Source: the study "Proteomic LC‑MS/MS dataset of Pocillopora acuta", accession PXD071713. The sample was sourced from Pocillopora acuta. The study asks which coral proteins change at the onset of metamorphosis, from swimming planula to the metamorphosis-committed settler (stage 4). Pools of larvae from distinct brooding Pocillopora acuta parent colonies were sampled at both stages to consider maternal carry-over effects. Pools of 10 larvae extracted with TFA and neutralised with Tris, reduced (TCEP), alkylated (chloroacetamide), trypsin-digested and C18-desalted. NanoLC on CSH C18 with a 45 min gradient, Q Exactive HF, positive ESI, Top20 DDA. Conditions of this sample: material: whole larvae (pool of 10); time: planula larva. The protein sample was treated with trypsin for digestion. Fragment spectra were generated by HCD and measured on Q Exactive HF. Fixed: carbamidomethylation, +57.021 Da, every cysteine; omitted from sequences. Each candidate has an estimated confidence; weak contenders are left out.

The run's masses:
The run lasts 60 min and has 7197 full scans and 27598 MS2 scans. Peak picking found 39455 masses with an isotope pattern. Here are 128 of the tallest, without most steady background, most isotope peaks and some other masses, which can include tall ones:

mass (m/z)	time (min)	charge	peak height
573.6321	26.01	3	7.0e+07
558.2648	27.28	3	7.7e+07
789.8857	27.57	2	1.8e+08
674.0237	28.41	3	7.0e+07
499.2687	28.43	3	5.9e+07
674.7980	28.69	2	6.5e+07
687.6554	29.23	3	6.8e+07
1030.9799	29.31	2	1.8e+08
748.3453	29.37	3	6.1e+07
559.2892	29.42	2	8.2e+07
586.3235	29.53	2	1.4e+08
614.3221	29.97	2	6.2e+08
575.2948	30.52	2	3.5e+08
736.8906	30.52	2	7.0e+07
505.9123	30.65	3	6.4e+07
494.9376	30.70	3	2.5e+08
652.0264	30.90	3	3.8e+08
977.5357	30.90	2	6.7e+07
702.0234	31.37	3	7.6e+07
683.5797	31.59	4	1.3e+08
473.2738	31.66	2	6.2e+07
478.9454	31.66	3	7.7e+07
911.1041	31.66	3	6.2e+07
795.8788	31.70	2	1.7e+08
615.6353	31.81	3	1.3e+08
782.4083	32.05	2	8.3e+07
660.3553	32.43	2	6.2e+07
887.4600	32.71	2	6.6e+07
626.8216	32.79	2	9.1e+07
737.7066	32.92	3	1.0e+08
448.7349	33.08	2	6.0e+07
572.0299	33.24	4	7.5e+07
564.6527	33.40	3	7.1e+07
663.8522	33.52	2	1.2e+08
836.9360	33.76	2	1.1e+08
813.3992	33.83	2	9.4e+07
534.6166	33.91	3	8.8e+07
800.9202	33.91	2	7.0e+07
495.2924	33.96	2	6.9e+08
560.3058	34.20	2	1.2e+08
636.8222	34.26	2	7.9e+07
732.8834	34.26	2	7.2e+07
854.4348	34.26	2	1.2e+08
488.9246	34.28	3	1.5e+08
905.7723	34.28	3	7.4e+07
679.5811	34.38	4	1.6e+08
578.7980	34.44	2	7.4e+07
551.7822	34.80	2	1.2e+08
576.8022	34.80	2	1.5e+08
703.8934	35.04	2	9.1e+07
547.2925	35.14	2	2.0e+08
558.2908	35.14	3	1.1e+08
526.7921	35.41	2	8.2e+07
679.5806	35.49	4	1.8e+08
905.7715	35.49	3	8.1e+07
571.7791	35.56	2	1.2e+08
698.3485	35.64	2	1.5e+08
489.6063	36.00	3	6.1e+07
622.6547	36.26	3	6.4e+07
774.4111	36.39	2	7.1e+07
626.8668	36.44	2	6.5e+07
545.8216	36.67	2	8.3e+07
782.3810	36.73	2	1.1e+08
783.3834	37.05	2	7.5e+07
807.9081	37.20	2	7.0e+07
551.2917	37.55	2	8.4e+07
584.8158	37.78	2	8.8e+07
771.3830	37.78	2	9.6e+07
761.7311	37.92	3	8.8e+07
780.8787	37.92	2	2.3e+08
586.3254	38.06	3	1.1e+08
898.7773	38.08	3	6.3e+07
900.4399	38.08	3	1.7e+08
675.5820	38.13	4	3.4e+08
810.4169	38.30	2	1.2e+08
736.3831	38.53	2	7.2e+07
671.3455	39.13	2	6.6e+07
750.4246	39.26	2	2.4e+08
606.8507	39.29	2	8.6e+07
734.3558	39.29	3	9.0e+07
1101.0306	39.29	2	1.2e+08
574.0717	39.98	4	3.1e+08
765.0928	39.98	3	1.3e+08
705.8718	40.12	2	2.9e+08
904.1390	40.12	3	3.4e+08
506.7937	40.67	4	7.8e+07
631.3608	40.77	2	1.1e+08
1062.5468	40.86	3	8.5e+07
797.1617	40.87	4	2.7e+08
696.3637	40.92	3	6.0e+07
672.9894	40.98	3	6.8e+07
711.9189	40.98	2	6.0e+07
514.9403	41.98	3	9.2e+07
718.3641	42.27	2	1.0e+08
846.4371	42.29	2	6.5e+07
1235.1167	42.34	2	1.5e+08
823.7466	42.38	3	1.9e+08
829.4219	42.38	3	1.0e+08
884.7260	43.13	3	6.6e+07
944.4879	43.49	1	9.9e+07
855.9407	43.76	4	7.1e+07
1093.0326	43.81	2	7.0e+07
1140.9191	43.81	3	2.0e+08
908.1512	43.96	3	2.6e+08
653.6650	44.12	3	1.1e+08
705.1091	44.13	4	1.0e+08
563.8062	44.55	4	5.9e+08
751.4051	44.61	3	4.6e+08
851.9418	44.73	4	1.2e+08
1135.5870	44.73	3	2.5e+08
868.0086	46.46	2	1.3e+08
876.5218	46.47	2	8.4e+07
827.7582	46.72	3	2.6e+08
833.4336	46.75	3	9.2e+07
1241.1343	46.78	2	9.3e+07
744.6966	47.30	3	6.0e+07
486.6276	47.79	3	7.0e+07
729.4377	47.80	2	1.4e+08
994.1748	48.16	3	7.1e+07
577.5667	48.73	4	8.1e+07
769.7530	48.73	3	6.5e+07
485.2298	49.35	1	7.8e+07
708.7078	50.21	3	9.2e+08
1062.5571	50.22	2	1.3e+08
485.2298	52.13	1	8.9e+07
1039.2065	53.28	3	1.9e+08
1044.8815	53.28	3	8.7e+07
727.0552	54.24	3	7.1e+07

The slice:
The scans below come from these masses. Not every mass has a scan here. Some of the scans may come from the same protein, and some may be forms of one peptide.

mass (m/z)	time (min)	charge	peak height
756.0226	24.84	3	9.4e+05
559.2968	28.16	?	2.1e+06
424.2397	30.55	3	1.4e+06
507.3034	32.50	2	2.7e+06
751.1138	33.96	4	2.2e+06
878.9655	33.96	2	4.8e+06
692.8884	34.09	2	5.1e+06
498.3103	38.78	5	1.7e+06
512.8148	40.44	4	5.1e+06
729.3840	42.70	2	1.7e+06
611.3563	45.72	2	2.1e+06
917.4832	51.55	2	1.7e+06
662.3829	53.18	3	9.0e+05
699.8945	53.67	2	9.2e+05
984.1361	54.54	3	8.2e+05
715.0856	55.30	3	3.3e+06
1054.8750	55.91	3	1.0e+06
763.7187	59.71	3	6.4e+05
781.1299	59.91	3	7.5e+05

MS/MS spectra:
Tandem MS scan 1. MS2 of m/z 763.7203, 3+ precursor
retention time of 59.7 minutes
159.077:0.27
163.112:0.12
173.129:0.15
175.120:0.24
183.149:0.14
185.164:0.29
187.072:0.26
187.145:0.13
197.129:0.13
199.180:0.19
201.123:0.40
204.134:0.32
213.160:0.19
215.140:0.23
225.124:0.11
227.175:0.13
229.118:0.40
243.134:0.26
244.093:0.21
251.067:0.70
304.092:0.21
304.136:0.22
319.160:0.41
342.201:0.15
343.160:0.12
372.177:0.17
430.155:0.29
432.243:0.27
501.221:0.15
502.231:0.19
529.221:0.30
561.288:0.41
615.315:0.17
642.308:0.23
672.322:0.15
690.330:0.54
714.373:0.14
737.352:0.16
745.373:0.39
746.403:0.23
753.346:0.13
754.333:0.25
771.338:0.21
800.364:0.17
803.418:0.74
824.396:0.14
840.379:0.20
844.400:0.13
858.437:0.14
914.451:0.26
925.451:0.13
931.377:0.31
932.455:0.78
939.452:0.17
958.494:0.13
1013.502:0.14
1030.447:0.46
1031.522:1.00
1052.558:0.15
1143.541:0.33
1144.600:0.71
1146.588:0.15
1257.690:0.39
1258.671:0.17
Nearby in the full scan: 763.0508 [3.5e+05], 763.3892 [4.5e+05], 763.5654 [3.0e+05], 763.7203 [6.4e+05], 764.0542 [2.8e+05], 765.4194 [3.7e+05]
Explained peaks:
mz,ion
159.077,a2
185.164,int(VL-CO)
187.072,b2
199.180,int(LI-CO)
201.123,int(EV-CO)
204.134,y2
213.160,int(VL)
215.140,int(LE-CO)
225.124,int(LE-H2O)
227.175,int(LI)
229.118,int(EV)
243.134,int(LE)
244.093,b3
319.160,y3
342.201,int(EVL)
343.160,int(GGEV)
372.177,int(ELE)
430.155,b5
432.243,y4
501.221,int(ELEE)
502.231,int(VLEC)
529.221,b6
561.288,y5
642.308,b7
672.322,y6-H2O
690.330,y6
753.346,b8-H2O
771.338,b8
803.418,y7
914.451,y8-H2O
931.377,b9
932.455,y8
1013.502,y9-H2O
1030.447,b10
1031.522,y9
1143.541,b11
1144.600,y10
1257.690,y11
Possible sequences:
  DAGGEVLECVLIVELEELDGK isolated at M+2 (99%)
Protein: Adenine phosphoribosyltransferase (pdam_00017012, A0A3M6V2Q4, Pocillopora damicornis)

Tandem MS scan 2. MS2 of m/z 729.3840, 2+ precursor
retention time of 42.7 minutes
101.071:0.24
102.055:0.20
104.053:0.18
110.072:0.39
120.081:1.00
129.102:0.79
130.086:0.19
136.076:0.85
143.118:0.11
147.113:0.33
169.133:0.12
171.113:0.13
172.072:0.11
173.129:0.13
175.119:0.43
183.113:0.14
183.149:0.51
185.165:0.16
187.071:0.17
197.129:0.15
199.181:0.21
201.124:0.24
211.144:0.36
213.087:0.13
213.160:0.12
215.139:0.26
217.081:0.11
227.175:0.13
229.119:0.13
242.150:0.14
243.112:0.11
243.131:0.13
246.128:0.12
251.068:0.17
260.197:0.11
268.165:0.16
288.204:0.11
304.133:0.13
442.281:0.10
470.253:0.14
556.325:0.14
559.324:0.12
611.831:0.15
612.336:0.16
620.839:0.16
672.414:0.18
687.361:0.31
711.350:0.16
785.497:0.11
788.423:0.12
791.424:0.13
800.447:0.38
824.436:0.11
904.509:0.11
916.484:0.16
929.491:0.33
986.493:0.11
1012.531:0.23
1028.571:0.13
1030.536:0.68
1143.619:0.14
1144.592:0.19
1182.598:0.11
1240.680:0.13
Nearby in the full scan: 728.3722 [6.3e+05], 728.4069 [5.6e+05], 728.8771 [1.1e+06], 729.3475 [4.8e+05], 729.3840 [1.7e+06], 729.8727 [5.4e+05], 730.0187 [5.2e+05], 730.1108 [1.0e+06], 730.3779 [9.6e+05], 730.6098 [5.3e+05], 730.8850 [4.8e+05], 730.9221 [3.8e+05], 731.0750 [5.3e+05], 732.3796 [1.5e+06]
Explained peaks:
mz,ion
101.071,immonium Q
102.055,a1
175.119,y1
187.071,b2
559.324,y5
672.414,y6
785.497,y7
1028.571,y9
Possible sequences:
  EGLEDQLLADVVR isolated at M+1 (70%)
Protein: AAA+ ATPase domain-containing protein (PMEA_00018071, A0AAU9X6J9, Pocillopora meandrina), if the peptide is right

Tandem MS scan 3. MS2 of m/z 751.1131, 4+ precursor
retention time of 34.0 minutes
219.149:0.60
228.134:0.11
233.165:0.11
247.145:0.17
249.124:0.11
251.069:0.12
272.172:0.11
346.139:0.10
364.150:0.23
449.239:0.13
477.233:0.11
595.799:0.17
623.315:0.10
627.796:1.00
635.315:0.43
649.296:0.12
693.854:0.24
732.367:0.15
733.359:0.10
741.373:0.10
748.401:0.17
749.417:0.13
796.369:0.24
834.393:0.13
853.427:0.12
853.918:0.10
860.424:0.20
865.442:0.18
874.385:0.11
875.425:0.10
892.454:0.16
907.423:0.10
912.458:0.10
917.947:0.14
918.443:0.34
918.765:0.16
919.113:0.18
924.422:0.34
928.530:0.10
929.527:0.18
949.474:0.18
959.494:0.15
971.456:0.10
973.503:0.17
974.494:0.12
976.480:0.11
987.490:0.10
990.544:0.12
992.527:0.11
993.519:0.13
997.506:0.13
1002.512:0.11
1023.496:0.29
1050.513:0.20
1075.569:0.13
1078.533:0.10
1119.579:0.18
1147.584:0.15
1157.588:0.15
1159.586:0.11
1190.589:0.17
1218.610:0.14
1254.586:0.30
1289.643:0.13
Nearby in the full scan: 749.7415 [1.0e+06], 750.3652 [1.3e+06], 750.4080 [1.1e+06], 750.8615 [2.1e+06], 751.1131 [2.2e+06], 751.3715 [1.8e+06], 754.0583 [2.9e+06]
Explained peaks:
mz,ion
219.149,a2
247.145,b2
346.139,int(ESF-H2O)
364.150,int(ESF)
635.315,y5
748.401,y6
860.424,y22^3+
912.458,y16-NH3^2+
918.443,y24^3+
973.503,y8-NH3
976.480,y17-H2O^2+
990.544,y8
1119.579,y9
Possible sequences:
  FVSSDHLDEESFTTTALENKLPAYER isolated at M+2 (60%)
Protein: Tight junction protein ZO-1-like (pdam_00003908, A0A3M6U6A7, Pocillopora damicornis), if the peptide is right

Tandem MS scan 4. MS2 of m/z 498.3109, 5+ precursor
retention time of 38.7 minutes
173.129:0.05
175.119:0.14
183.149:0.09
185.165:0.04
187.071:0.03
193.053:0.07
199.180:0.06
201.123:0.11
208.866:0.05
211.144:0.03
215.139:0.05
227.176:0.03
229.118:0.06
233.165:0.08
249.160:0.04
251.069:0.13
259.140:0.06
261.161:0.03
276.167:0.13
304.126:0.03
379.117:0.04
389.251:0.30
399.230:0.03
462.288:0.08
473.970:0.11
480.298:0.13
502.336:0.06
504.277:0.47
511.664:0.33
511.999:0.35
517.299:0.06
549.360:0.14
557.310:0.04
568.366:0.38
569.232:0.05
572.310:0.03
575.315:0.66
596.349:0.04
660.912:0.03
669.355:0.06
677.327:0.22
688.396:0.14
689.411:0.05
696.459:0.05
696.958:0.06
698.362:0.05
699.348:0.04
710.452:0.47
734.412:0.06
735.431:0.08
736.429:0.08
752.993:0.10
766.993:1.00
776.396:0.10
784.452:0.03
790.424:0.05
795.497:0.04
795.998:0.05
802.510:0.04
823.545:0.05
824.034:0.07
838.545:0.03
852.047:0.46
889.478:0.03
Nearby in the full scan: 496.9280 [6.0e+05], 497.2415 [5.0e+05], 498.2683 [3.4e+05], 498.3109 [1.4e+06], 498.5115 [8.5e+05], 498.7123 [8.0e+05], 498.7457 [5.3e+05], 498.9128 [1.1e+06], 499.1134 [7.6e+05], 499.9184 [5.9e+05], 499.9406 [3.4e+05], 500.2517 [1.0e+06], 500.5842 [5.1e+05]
Explained peaks:
mz,ion
175.119,y1
183.149,int(PI-CO)
187.071,int(AD)
199.180,int(LL-CO)
201.123,int(DI-CO)
211.144,int(PI)
215.139,int(IT)
227.176,int(LL)
229.118,int(DI)
259.140,y2-NH3
276.167,y2
389.251,y3
473.970,b13^3+
504.277,y4
511.664,b14^3+
511.999,b14^3+ iso1
549.360,b15^3+
557.310,y5-H2O
568.366,b16^3+
575.315,y5
660.912,b12^2+
688.396,y6
710.452,b13^2+
766.993,b14^2+
852.047,b16^2+
Possible sequences:
  VALRKPGFVRPVVLLGPIADITR (99%)
Protein: Tight junction protein ZO-1-like (pdam_00003908, A0A3M6U6A7, Pocillopora damicornis)

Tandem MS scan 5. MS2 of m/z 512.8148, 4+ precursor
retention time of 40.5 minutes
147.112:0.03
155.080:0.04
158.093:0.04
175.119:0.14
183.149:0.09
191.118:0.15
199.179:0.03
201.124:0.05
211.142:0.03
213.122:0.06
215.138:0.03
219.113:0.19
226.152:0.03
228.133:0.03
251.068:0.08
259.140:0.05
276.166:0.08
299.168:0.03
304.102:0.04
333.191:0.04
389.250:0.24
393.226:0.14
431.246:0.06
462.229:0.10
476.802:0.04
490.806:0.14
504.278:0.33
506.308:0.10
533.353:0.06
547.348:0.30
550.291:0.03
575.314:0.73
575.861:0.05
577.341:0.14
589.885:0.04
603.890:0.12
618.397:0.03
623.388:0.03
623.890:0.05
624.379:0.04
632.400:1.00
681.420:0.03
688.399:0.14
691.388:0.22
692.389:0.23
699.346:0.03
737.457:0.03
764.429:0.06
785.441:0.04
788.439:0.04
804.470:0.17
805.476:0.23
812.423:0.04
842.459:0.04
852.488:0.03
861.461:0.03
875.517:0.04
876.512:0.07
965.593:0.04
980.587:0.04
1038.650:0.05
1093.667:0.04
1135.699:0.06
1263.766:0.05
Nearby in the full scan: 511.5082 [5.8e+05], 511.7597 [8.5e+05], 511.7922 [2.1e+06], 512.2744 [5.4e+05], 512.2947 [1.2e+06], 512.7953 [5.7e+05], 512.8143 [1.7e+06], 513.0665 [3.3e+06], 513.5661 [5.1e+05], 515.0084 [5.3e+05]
Compared with scan 4, the neutral mass is about 439.29 Da lighter. Recurring here: scan 4's y1, y2, y3, y4, y5 and y6. Moved by the same mass, divided by the ion's charge: scan 4's b13^2+ to 490.806 (b9^2+ here), b14^2+ to 547.348 (b10^2+ here), b16^2+ to 632.400 (b12^2+ here).
Explained peaks:
mz,ion
155.080,int(PG)
158.093,y1-NH3
175.119,y1
183.149,int(PI-CO)
211.142,int(PI)
215.138,int(IT)
226.152,b2
259.140,y2-NH3
276.166,y2
389.250,y3
393.226,y7^2+
490.806,b9^2+
504.278,y4
547.348,b10^2+
575.314,y5
603.890,b11^2+
623.388,b12-H2O^2+
623.890,b12-NH3^2+
632.400,b12^2+
688.399,y6
Possible sequences:
  KPGFVRPVVLLGPIADITR (99%)
Protein: Tight junction protein ZO-1-like (pdam_00003908, A0A3M6U6A7, Pocillopora damicornis)
Probable second peptide in the scan: FALNALFAR, charge 2, m/z 511.79; its peaks: b2 219.113, y4 506.308, y5 577.341, y6 691.388, y7 804.470

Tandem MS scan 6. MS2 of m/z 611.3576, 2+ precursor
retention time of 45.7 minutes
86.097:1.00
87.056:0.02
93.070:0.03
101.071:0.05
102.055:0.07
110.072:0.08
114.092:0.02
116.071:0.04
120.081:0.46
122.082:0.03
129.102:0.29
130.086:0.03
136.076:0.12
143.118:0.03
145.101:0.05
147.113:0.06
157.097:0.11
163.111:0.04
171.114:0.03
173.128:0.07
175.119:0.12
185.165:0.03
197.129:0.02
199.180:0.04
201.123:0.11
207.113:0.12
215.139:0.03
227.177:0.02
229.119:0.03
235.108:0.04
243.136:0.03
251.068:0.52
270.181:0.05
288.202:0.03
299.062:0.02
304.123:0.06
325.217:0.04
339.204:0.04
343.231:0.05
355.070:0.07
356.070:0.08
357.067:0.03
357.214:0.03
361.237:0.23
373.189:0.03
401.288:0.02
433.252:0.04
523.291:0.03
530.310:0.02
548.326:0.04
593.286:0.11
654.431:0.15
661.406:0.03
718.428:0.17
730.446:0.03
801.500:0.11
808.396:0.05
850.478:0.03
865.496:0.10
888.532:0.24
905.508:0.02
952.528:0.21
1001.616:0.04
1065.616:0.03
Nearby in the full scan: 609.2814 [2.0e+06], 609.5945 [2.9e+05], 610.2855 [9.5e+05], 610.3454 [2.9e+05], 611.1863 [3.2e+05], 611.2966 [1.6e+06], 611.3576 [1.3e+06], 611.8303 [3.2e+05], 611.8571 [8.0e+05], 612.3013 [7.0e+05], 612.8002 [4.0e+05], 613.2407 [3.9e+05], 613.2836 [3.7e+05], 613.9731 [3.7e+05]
Explained peaks:
mz,ion
86.097,immonium L/I
120.081,immonium F
129.102,a2
143.118,int(GL-CO)
157.097,b2
171.114,int(GL)
173.128,int(IS-CO)
175.119,y1
199.180,int(IL-CO)
201.123,int(IS)
207.113,int(SF-CO)
227.177,int(IL)
235.108,int(SF)
270.181,b3
288.202,y2
339.204,b4-H2O
357.214,b4
401.288,y3
433.252,y7^2+
530.310,y4-H2O
548.326,y4
654.431,y6-CH4SO
661.406,y5
718.428,y6
801.500,y7-CH4SO
865.496,y7
888.532,y8-CH4SO
952.528,y8
1001.616,y9-CH4SO
1065.616,y9
Possible sequences:
  GVISFGLM[+15.9949]ILR (99%)
Protein: Phospholipase A2-like central domain-containing protein (PMEA_00021213, A0AAU9XDZ1, Pocillopora meandrina)

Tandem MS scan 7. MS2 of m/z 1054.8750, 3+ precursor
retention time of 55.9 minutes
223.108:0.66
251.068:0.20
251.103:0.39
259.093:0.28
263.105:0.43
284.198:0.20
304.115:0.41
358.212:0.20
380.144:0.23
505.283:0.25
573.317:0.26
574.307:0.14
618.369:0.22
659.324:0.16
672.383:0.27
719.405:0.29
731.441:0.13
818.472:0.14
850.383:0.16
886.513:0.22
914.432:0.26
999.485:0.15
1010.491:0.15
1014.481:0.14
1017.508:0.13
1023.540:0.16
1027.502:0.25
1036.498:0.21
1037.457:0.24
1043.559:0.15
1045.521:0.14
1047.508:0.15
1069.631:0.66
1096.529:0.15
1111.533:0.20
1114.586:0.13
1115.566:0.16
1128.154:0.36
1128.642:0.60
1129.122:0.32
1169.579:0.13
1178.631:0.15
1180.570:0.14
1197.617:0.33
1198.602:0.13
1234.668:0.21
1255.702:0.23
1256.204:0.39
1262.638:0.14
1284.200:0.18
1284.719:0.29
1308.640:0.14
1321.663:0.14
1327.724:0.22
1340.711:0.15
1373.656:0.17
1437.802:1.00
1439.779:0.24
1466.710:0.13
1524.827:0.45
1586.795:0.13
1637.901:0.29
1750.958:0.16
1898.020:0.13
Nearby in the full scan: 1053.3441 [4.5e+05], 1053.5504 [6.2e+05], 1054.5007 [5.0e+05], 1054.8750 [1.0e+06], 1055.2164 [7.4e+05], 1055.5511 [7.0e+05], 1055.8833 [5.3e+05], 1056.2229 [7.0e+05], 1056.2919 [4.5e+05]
Explained peaks:
mz,ion
223.108,a2
251.103,b2
358.212,int(PIF)
380.144,b3
505.283,int(PIFF)
618.369,int(PIFFI)
719.405,y14^2+
1069.631,y10
1128.154,y21^2+
1255.702,y24^2+
1256.204,y24^2+ iso1
1284.200,y25^2+
1327.724,y26^2+
1437.802,y14
1524.827,y15
1637.901,y16
Possible sequences:
  SYEESGPGTPIFFILSPGVDPLKDVEALGK (90%)
Protein: AAA+ ATPase domain-containing protein (PMEA_00018071, A0AAU9X6J9, Pocillopora meandrina)

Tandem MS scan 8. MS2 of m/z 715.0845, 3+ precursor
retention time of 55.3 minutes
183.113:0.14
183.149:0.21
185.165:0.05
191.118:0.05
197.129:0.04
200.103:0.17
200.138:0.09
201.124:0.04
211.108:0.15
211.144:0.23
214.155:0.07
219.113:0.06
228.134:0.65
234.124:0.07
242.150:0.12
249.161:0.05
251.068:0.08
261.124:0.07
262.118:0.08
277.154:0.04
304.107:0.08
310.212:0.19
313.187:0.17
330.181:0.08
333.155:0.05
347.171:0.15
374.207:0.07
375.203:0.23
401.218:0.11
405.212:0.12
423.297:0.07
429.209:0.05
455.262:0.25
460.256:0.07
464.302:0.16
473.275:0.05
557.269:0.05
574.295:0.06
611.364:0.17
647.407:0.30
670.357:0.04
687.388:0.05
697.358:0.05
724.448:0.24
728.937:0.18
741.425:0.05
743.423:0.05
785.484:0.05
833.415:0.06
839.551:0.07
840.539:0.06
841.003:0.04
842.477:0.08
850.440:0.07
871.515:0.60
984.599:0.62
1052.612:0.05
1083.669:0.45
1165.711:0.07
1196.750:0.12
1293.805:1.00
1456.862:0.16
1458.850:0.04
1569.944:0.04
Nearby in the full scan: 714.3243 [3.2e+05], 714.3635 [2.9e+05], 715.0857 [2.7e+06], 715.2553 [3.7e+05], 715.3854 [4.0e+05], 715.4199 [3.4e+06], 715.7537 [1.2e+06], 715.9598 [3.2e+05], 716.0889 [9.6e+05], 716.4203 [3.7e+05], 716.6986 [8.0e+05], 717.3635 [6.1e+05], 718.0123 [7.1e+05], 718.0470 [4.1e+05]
Explained peaks:
mz,ion
183.149,int(PI-CO)
191.118,int(FA-CO)
200.103,int(AQ)
200.138,a2
211.108,b2-NH3
211.144,int(PI)
214.155,int(QL-CO)
219.113,int(FA)
228.134,b2
234.124,int(NF-CO)
242.150,int(QL)
249.161,int(LY-CO)
261.124,int(YP)
262.118,int(NF)
277.154,int(LY)
310.212,int(PIV)
313.187,int(AQL)
333.155,int(NFA)
347.171,int(FAQ)
374.207,int(LYP)
375.203,b3
405.212,int(QLY)
423.297,int(PIVI)
429.209,b4-NH3
455.262,y4
460.256,int(FAQL)
473.275,int(YPIV)
557.269,b5-NH3
574.295,b5
611.364,y5
647.407,y11^2+
670.357,b6-NH3
687.388,b6
724.448,y6
728.937,y12^2+
785.484,y13^2+
833.415,b7-NH3
841.003,y14-NH3^2+
850.440,b7
871.515,y7
984.599,y8
1083.669,y9
1196.750,y10
1293.805,y11
1456.862,y12
1569.944,y13
Possible sequences:
  LNFAQLYPIVIFLRPPNK (99%)
Protein: Tight junction protein ZO-1-like (pdam_00003908, A0A3M6U6A7, Pocillopora damicornis)

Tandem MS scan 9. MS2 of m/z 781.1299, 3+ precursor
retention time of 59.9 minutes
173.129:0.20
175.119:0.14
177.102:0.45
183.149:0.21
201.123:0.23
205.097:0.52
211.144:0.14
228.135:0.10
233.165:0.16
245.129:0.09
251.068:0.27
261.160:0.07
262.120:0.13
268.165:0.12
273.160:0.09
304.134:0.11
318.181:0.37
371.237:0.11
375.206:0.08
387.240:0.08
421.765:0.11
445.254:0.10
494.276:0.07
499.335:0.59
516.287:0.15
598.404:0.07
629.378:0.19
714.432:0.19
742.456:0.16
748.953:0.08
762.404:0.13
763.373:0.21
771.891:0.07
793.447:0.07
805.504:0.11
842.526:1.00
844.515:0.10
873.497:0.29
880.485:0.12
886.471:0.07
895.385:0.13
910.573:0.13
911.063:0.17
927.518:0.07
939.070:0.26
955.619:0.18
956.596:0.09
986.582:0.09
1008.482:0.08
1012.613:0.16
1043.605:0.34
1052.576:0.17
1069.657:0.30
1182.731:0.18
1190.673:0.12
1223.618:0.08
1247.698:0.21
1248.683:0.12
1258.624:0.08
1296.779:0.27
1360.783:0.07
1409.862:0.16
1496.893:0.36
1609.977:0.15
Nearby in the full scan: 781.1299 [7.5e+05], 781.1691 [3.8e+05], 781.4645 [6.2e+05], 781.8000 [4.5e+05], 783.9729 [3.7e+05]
Explained peaks:
mz,ion
173.129,int(LS-CO)
177.102,a2
183.149,int(PI-CO)
201.123,int(LS)
205.097,b2
211.144,int(PI)
228.135,int(LN)
233.165,int(FL-CO)
245.129,int(PF)
261.160,int(FL)
268.165,int(GPI)
318.181,b3
421.765,y7^2+
499.335,y4
598.404,y5
748.953,y13^2+
805.504,y14^2+
842.526,y7
910.573,y16^2+
939.070,y17^2+
955.619,y8
1012.613,y18^2+
1069.657,y9
1182.731,y10
1296.779,y11
1409.862,y12
1496.893,y13
1609.977,y14
Possible sequences:
  GFLFGPILSLNLNLPFVPVRK (99%)
Protein: Adenine phosphoribosyltransferase (pdam_00017012, A0A3M6V2Q4, Pocillopora damicornis)

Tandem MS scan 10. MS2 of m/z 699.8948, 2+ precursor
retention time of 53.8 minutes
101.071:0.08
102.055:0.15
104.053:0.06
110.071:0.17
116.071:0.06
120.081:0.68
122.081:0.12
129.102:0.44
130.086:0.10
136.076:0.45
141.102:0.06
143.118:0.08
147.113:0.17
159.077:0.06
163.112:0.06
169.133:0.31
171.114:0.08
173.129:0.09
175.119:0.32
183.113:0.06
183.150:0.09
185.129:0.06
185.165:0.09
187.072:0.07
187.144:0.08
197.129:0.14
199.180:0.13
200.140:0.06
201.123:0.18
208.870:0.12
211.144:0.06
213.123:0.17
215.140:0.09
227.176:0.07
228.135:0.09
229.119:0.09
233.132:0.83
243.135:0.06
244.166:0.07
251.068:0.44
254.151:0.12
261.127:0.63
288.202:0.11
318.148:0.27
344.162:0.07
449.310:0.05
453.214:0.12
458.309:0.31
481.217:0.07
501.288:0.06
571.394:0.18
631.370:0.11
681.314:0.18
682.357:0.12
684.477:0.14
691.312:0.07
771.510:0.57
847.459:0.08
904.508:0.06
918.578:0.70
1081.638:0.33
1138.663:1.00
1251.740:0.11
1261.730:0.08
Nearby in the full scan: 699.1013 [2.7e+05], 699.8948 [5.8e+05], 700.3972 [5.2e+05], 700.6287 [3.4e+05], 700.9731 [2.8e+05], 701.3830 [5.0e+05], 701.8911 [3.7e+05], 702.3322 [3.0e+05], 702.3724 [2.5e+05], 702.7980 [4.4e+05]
Explained peaks:
mz,ion
104.053,immonium M
120.081,immonium F
136.076,immonium Y
143.118,int(LG-CO)
171.114,int(LG)
173.129,int(SL-CO)
175.119,y1
183.113,int(SL-H2O)
197.129,b2-CH4SO
199.180,int(LI-CO)
201.123,int(SL)
227.176,int(LI)
233.132,a2
254.151,b3-CH4SO
261.127,b2
288.202,y2
318.148,b3
458.309,y4
571.394,y5
684.477,y6
771.510,y7
918.578,y8
1081.638,y9
1138.663,y10
1251.740,y11
Possible sequences:
  M[+15.9949]LGYFSLIGLLR (99%)
Protein: Eukaryotic translation initiation factor 3 subunit L (PMEA_00002043, A0AAU9W6G1, Pocillopora meandrina)

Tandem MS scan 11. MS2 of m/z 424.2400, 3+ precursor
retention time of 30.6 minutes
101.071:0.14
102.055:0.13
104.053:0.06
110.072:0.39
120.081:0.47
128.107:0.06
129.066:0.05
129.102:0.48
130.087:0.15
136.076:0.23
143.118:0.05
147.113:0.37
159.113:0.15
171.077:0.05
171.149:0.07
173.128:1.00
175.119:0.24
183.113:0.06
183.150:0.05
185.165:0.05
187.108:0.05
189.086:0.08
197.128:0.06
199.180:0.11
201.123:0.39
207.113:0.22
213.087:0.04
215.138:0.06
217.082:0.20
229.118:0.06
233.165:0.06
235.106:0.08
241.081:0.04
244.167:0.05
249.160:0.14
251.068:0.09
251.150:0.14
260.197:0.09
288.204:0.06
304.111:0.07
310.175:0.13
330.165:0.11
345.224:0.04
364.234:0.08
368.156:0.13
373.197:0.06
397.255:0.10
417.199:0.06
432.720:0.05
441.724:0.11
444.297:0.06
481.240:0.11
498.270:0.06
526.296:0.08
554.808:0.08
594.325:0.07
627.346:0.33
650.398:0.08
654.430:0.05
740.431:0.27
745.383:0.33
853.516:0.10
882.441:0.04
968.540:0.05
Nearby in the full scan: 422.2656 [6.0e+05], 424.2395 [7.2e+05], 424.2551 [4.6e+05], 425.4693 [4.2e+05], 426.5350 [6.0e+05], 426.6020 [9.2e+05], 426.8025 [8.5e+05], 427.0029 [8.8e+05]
Explained peaks:
mz,ion
102.055,immonium E
110.072,immonium H
129.102,y1-H2O
130.087,y1-NH3
147.113,y1
173.128,a2
183.113,b2-H2O
201.123,b2
260.197,y2
330.165,int(TDI)
368.156,int(TEH)
397.255,y3
417.199,b4
481.240,int(LTEH)
526.296,y4
627.346,y5
740.431,y6
853.516,y7
968.540,y8
Possible sequences:
  TVTDILTEHIK isolated at M+1 (99%)
Protein: Adenine phosphoribosyltransferase (pdam_00017012, A0A3M6V2Q4, Pocillopora damicornis)

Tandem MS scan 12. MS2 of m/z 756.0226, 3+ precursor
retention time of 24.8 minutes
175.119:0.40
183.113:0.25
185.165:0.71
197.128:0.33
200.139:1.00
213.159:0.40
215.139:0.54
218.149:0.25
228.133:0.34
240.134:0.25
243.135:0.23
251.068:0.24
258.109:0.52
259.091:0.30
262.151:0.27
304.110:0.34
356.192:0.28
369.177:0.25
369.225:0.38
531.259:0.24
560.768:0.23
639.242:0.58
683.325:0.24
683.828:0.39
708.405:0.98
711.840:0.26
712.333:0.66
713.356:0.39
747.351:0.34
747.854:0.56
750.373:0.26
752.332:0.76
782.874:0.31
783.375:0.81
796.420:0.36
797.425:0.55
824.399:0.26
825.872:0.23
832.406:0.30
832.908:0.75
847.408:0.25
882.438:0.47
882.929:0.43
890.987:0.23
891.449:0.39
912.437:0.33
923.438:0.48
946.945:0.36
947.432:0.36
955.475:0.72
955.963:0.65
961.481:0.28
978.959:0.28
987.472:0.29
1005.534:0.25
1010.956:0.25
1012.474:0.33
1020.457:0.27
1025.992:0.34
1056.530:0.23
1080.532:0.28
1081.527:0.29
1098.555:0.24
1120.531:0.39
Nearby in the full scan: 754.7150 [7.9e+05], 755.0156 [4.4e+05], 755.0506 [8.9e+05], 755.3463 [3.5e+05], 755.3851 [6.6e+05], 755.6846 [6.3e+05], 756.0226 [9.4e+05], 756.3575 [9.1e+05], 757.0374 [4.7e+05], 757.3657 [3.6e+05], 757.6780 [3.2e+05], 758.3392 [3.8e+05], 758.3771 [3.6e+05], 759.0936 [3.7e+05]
Explained peaks:
mz,ion
175.119,y1
369.225,y3
639.242,b5
708.405,y6
747.351,y13-H2O^2+
747.854,y13-NH3^2+
752.332,b6
1020.457,b9
1080.532,y9
1081.527,y9 iso1
Possible sequences:
  DRDHDLPNGYNEEPELPPR isolated at M+3 (85%)
Protein: Tight junction protein ZO-1-like (pdam_00003908, A0A3M6U6A7, Pocillopora damicornis)

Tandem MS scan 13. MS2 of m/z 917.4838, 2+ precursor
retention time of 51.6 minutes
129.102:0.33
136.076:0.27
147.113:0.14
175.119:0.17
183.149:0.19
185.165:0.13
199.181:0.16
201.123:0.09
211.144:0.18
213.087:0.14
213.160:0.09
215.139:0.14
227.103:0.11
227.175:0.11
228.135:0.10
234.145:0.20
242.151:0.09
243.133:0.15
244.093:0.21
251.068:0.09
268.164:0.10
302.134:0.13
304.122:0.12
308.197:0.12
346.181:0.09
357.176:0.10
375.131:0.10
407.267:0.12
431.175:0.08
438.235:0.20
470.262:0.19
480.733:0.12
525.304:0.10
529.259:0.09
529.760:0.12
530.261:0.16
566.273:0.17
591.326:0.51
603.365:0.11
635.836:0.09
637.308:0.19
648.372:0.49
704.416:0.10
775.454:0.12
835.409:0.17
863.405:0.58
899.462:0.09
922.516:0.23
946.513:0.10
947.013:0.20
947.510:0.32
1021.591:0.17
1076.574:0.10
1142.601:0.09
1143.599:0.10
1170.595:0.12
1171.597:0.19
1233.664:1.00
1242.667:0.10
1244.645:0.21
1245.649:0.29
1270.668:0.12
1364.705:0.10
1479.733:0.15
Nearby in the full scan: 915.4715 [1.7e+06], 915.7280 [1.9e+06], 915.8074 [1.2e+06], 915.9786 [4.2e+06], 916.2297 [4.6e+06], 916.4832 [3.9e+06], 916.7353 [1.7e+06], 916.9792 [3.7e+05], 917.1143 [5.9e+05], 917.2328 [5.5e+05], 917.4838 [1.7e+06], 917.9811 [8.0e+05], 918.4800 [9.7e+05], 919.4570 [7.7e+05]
Explained peaks:
mz,ion
175.119,y1
199.181,a2
227.175,b2
357.176,int(LQD)
375.131,int(QDM)
470.262,b4
530.261,int(PDVFA)
591.326,y5
704.416,y6
775.454,y7
922.516,y8
1021.591,y9
1233.664,y11
1364.705,y12
1479.733,y13
Possible sequences:
  LLQDMPDVFAIPTAFR (99%)
Protein: Tight junction protein ZO-1-like (pdam_00003908, A0A3M6U6A7, Pocillopora damicornis)

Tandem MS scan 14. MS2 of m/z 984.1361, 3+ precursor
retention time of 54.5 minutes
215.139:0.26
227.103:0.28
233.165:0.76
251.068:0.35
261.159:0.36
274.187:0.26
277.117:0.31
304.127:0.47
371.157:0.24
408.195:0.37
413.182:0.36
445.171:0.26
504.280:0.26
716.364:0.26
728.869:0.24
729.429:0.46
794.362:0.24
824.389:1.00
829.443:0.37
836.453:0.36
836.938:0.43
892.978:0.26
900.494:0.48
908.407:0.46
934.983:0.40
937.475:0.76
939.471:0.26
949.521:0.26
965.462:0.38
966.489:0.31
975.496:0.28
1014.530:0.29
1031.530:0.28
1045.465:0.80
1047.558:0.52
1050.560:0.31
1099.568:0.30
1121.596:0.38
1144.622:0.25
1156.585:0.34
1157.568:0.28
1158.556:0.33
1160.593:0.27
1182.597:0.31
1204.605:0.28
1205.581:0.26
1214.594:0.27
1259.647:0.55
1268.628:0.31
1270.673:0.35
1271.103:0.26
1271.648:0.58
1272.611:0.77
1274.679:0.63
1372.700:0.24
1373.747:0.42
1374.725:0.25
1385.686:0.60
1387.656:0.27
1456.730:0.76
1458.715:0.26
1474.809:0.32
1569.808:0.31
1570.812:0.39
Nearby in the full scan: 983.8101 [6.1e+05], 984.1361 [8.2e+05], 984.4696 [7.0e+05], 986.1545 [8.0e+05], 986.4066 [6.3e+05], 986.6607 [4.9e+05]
Explained peaks:
mz,ion
233.165,a2
261.159,b2
274.187,y2
408.195,b3
728.869,y12^2+
794.362,y6
908.407,y7
934.983,y16^2+
1045.465,y8
1099.568,y19^2+
1158.556,y9
1205.581,y21-H2O^2+
1214.594,y21^2+
1272.611,y10
1385.686,y11
1456.730,y12
1569.808,y13
1570.812,y13 iso1
Possible sequences:
  FIM[+15.9949]NDDTN[+0.9840]LADLLALNLHNFEDEVR isolated at M+1 (65%)
  FIM[+15.9949]N[+0.9840]DDTNLADLLALNLHNFEDEVR isolated at M+1 (10%)
  FIM[+15.9949]NDDTNLADLLALNLHNFEDEVR isolated at M+2 (10%)
Either deamidation, or the instrument picked a heavier isotope.
Protein: AAA+ ATPase domain-containing protein (PMEA_00018071, A0AAU9X6J9, Pocillopora meandrina)

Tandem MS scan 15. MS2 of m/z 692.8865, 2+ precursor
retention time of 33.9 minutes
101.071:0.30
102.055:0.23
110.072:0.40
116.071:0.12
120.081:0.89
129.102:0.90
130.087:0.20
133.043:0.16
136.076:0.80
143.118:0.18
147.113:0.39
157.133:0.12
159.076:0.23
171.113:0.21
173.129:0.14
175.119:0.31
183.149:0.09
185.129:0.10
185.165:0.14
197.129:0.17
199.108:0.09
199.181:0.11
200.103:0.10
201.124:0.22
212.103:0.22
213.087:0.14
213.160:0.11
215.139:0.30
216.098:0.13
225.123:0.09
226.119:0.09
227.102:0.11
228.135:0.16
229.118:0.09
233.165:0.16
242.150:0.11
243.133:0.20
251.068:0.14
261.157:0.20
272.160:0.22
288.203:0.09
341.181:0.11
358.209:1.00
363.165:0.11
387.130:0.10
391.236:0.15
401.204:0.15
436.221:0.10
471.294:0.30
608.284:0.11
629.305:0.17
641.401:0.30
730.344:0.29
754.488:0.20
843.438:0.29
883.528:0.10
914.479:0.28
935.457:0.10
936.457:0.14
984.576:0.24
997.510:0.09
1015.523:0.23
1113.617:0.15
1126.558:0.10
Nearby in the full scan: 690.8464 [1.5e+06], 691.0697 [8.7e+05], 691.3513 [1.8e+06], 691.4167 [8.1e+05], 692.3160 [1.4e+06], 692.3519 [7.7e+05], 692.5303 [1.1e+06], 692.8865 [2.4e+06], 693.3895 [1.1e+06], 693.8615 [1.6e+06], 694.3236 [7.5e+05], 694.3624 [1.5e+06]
Explained peaks:
mz,ion
102.055,immonium E
129.102,y1-H2O
130.087,y1-NH3
147.113,y1
159.076,b2
261.157,y2
272.160,b3
341.181,y3-NH3
358.209,y3
401.204,b4
471.294,y4
641.401,y6
754.488,y7
883.528,y8
914.479,b9
984.576,y9
1113.617,y10
Possible sequences:
  TGLETEIGILPNK (99%)
Protein: Tight junction protein ZO-1-like (pdam_00003908, A0A3M6U6A7, Pocillopora damicornis)

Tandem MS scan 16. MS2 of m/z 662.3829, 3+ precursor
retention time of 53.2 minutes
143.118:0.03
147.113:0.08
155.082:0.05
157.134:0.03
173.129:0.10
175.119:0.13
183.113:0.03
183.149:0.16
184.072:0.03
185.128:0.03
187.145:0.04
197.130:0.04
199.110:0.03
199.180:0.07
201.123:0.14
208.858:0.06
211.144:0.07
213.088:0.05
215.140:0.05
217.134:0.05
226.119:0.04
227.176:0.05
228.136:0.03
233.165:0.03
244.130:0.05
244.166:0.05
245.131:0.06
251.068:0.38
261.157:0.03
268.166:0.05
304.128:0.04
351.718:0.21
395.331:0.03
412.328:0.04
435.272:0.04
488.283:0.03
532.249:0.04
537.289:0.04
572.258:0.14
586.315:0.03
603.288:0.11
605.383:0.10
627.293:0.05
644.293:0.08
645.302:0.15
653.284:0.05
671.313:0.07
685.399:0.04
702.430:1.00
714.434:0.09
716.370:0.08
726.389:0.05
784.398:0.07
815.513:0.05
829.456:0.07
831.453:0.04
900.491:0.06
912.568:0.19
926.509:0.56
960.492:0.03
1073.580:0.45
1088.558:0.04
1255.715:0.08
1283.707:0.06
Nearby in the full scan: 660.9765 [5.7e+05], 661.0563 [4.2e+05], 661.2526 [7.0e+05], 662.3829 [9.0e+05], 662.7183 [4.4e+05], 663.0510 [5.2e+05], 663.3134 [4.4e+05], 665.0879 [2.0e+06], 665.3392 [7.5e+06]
Explained peaks:
mz,ion
155.082,int(PG)
173.129,a2
175.119,y1
183.113,b2-H2O
183.149,int(PI-CO)
199.180,int(LI-CO)
201.123,b2
211.144,int(PI)
213.088,int(PD)
217.134,int(PF-CO)
227.176,int(LI)
245.131,int(PF)
268.166,int(IPG)
351.718,y6^2+
435.272,y3
537.289,b9^2+
605.383,y5
685.399,y6-NH3
702.430,y6
714.434,b6
815.513,y7
912.568,y8
926.509,b8
1073.580,b9
1255.715,a11
1283.707,b11
Possible sequences:
  SLIRPFPDFPIPGIIFR (99%)
Protein: Adenine phosphoribosyltransferase (pdam_00017012, A0A3M6V2Q4, Pocillopora damicornis)

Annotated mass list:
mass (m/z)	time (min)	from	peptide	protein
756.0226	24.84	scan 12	DRDHDLPNGYNEEPELPPR isolated at M+3	Tight junction protein ZO-1-like (A0A3M6U6A7)
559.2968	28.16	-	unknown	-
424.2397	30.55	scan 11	TVTDILTEHIK isolated at M+1	Adenine phosphoribosyltransferase (A0A3M6V2Q4)
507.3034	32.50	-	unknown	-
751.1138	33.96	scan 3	FVSSDHLDEESFTTTALENKLPAYER isolated at M+2 (uncertain)	Tight junction protein ZO-1-like (A0A3M6U6A7), if the peptide is right
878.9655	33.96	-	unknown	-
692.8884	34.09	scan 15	TGLETEIGILPNK	Tight junction protein ZO-1-like (A0A3M6U6A7)
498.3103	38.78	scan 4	VALRKPGFVRPVVLLGPIADITR	Tight junction protein ZO-1-like (A0A3M6U6A7)
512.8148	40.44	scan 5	KPGFVRPVVLLGPIADITR	Tight junction protein ZO-1-like (A0A3M6U6A7)
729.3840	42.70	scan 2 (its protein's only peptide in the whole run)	EGLEDQLLADVVR isolated at M+1 (uncertain)	AAA+ ATPase domain-containing protein (A0AAU9X6J9), if the peptide is right (rests on one peptide)
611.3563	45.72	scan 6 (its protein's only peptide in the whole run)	GVISFGLM[+15.9949]ILR	Phospholipase A2-like central domain-containing protein (A0AAU9XDZ1) (rests on one peptide)
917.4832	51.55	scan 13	LLQDMPDVFAIPTAFR	Tight junction protein ZO-1-like (A0A3M6U6A7)
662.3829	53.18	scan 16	SLIRPFPDFPIPGIIFR	Adenine phosphoribosyltransferase (A0A3M6V2Q4)
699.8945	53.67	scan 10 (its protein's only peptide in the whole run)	M[+15.9949]LGYFSLIGLLR	Eukaryotic translation initiation factor 3 subunit L (A0AAU9W6G1) (rests on one peptide)
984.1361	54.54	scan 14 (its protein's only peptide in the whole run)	FIM[+15.9949]NDDTN[+0.9840]LADLLALNLHNFEDEVR isolated at M+1 (uncertain)	AAA+ ATPase domain-containing protein (A0AAU9X6J9) (rests on one peptide)
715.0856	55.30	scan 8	LNFAQLYPIVIFLRPPNK	Tight junction protein ZO-1-like (A0A3M6U6A7)
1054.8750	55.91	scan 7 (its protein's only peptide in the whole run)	SYEESGPGTPIFFILSPGVDPLKDVEALGK	AAA+ ATPase domain-containing protein (A0AAU9X6J9) (rests on one peptide)
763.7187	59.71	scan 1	DAGGEVLECVLIVELEELDGK isolated at M+2	Adenine phosphoribosyltransferase (A0A3M6V2Q4)
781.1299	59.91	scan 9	GFLFGPILSLNLNLPFVPVRK	Adenine phosphoribosyltransferase (A0A3M6V2Q4)

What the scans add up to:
- Scans 1, 9, 11 and 16: 4 peptides of Adenine phosphoribosyltransferase (pdam_00017012, A0A3M6V2Q4, Pocillopora damicornis). These scans cover residues 19-35, 49-59, 75-95 and 152-172 of its 185 residues.
- Scans 4, 5, 8, 12, 13 and 15: 6 peptides of Tight junction protein ZO-1-like (pdam_00003908, A0A3M6U6A7, Pocillopora damicornis). These scans cover residues 417-435, 696-708, 776-798, 801-816 and 860-877 of its 1708 residues. Scan 3 may belong here too.
- Scans 7 and 14: 2 peptides of AAA+ ATPase domain-containing protein (PMEA_00018071, A0AAU9X6J9, Pocillopora meandrina). These scans cover residues 1377-1401 and 3868-3897 of its 4465 residues. Scan 2 may belong here too.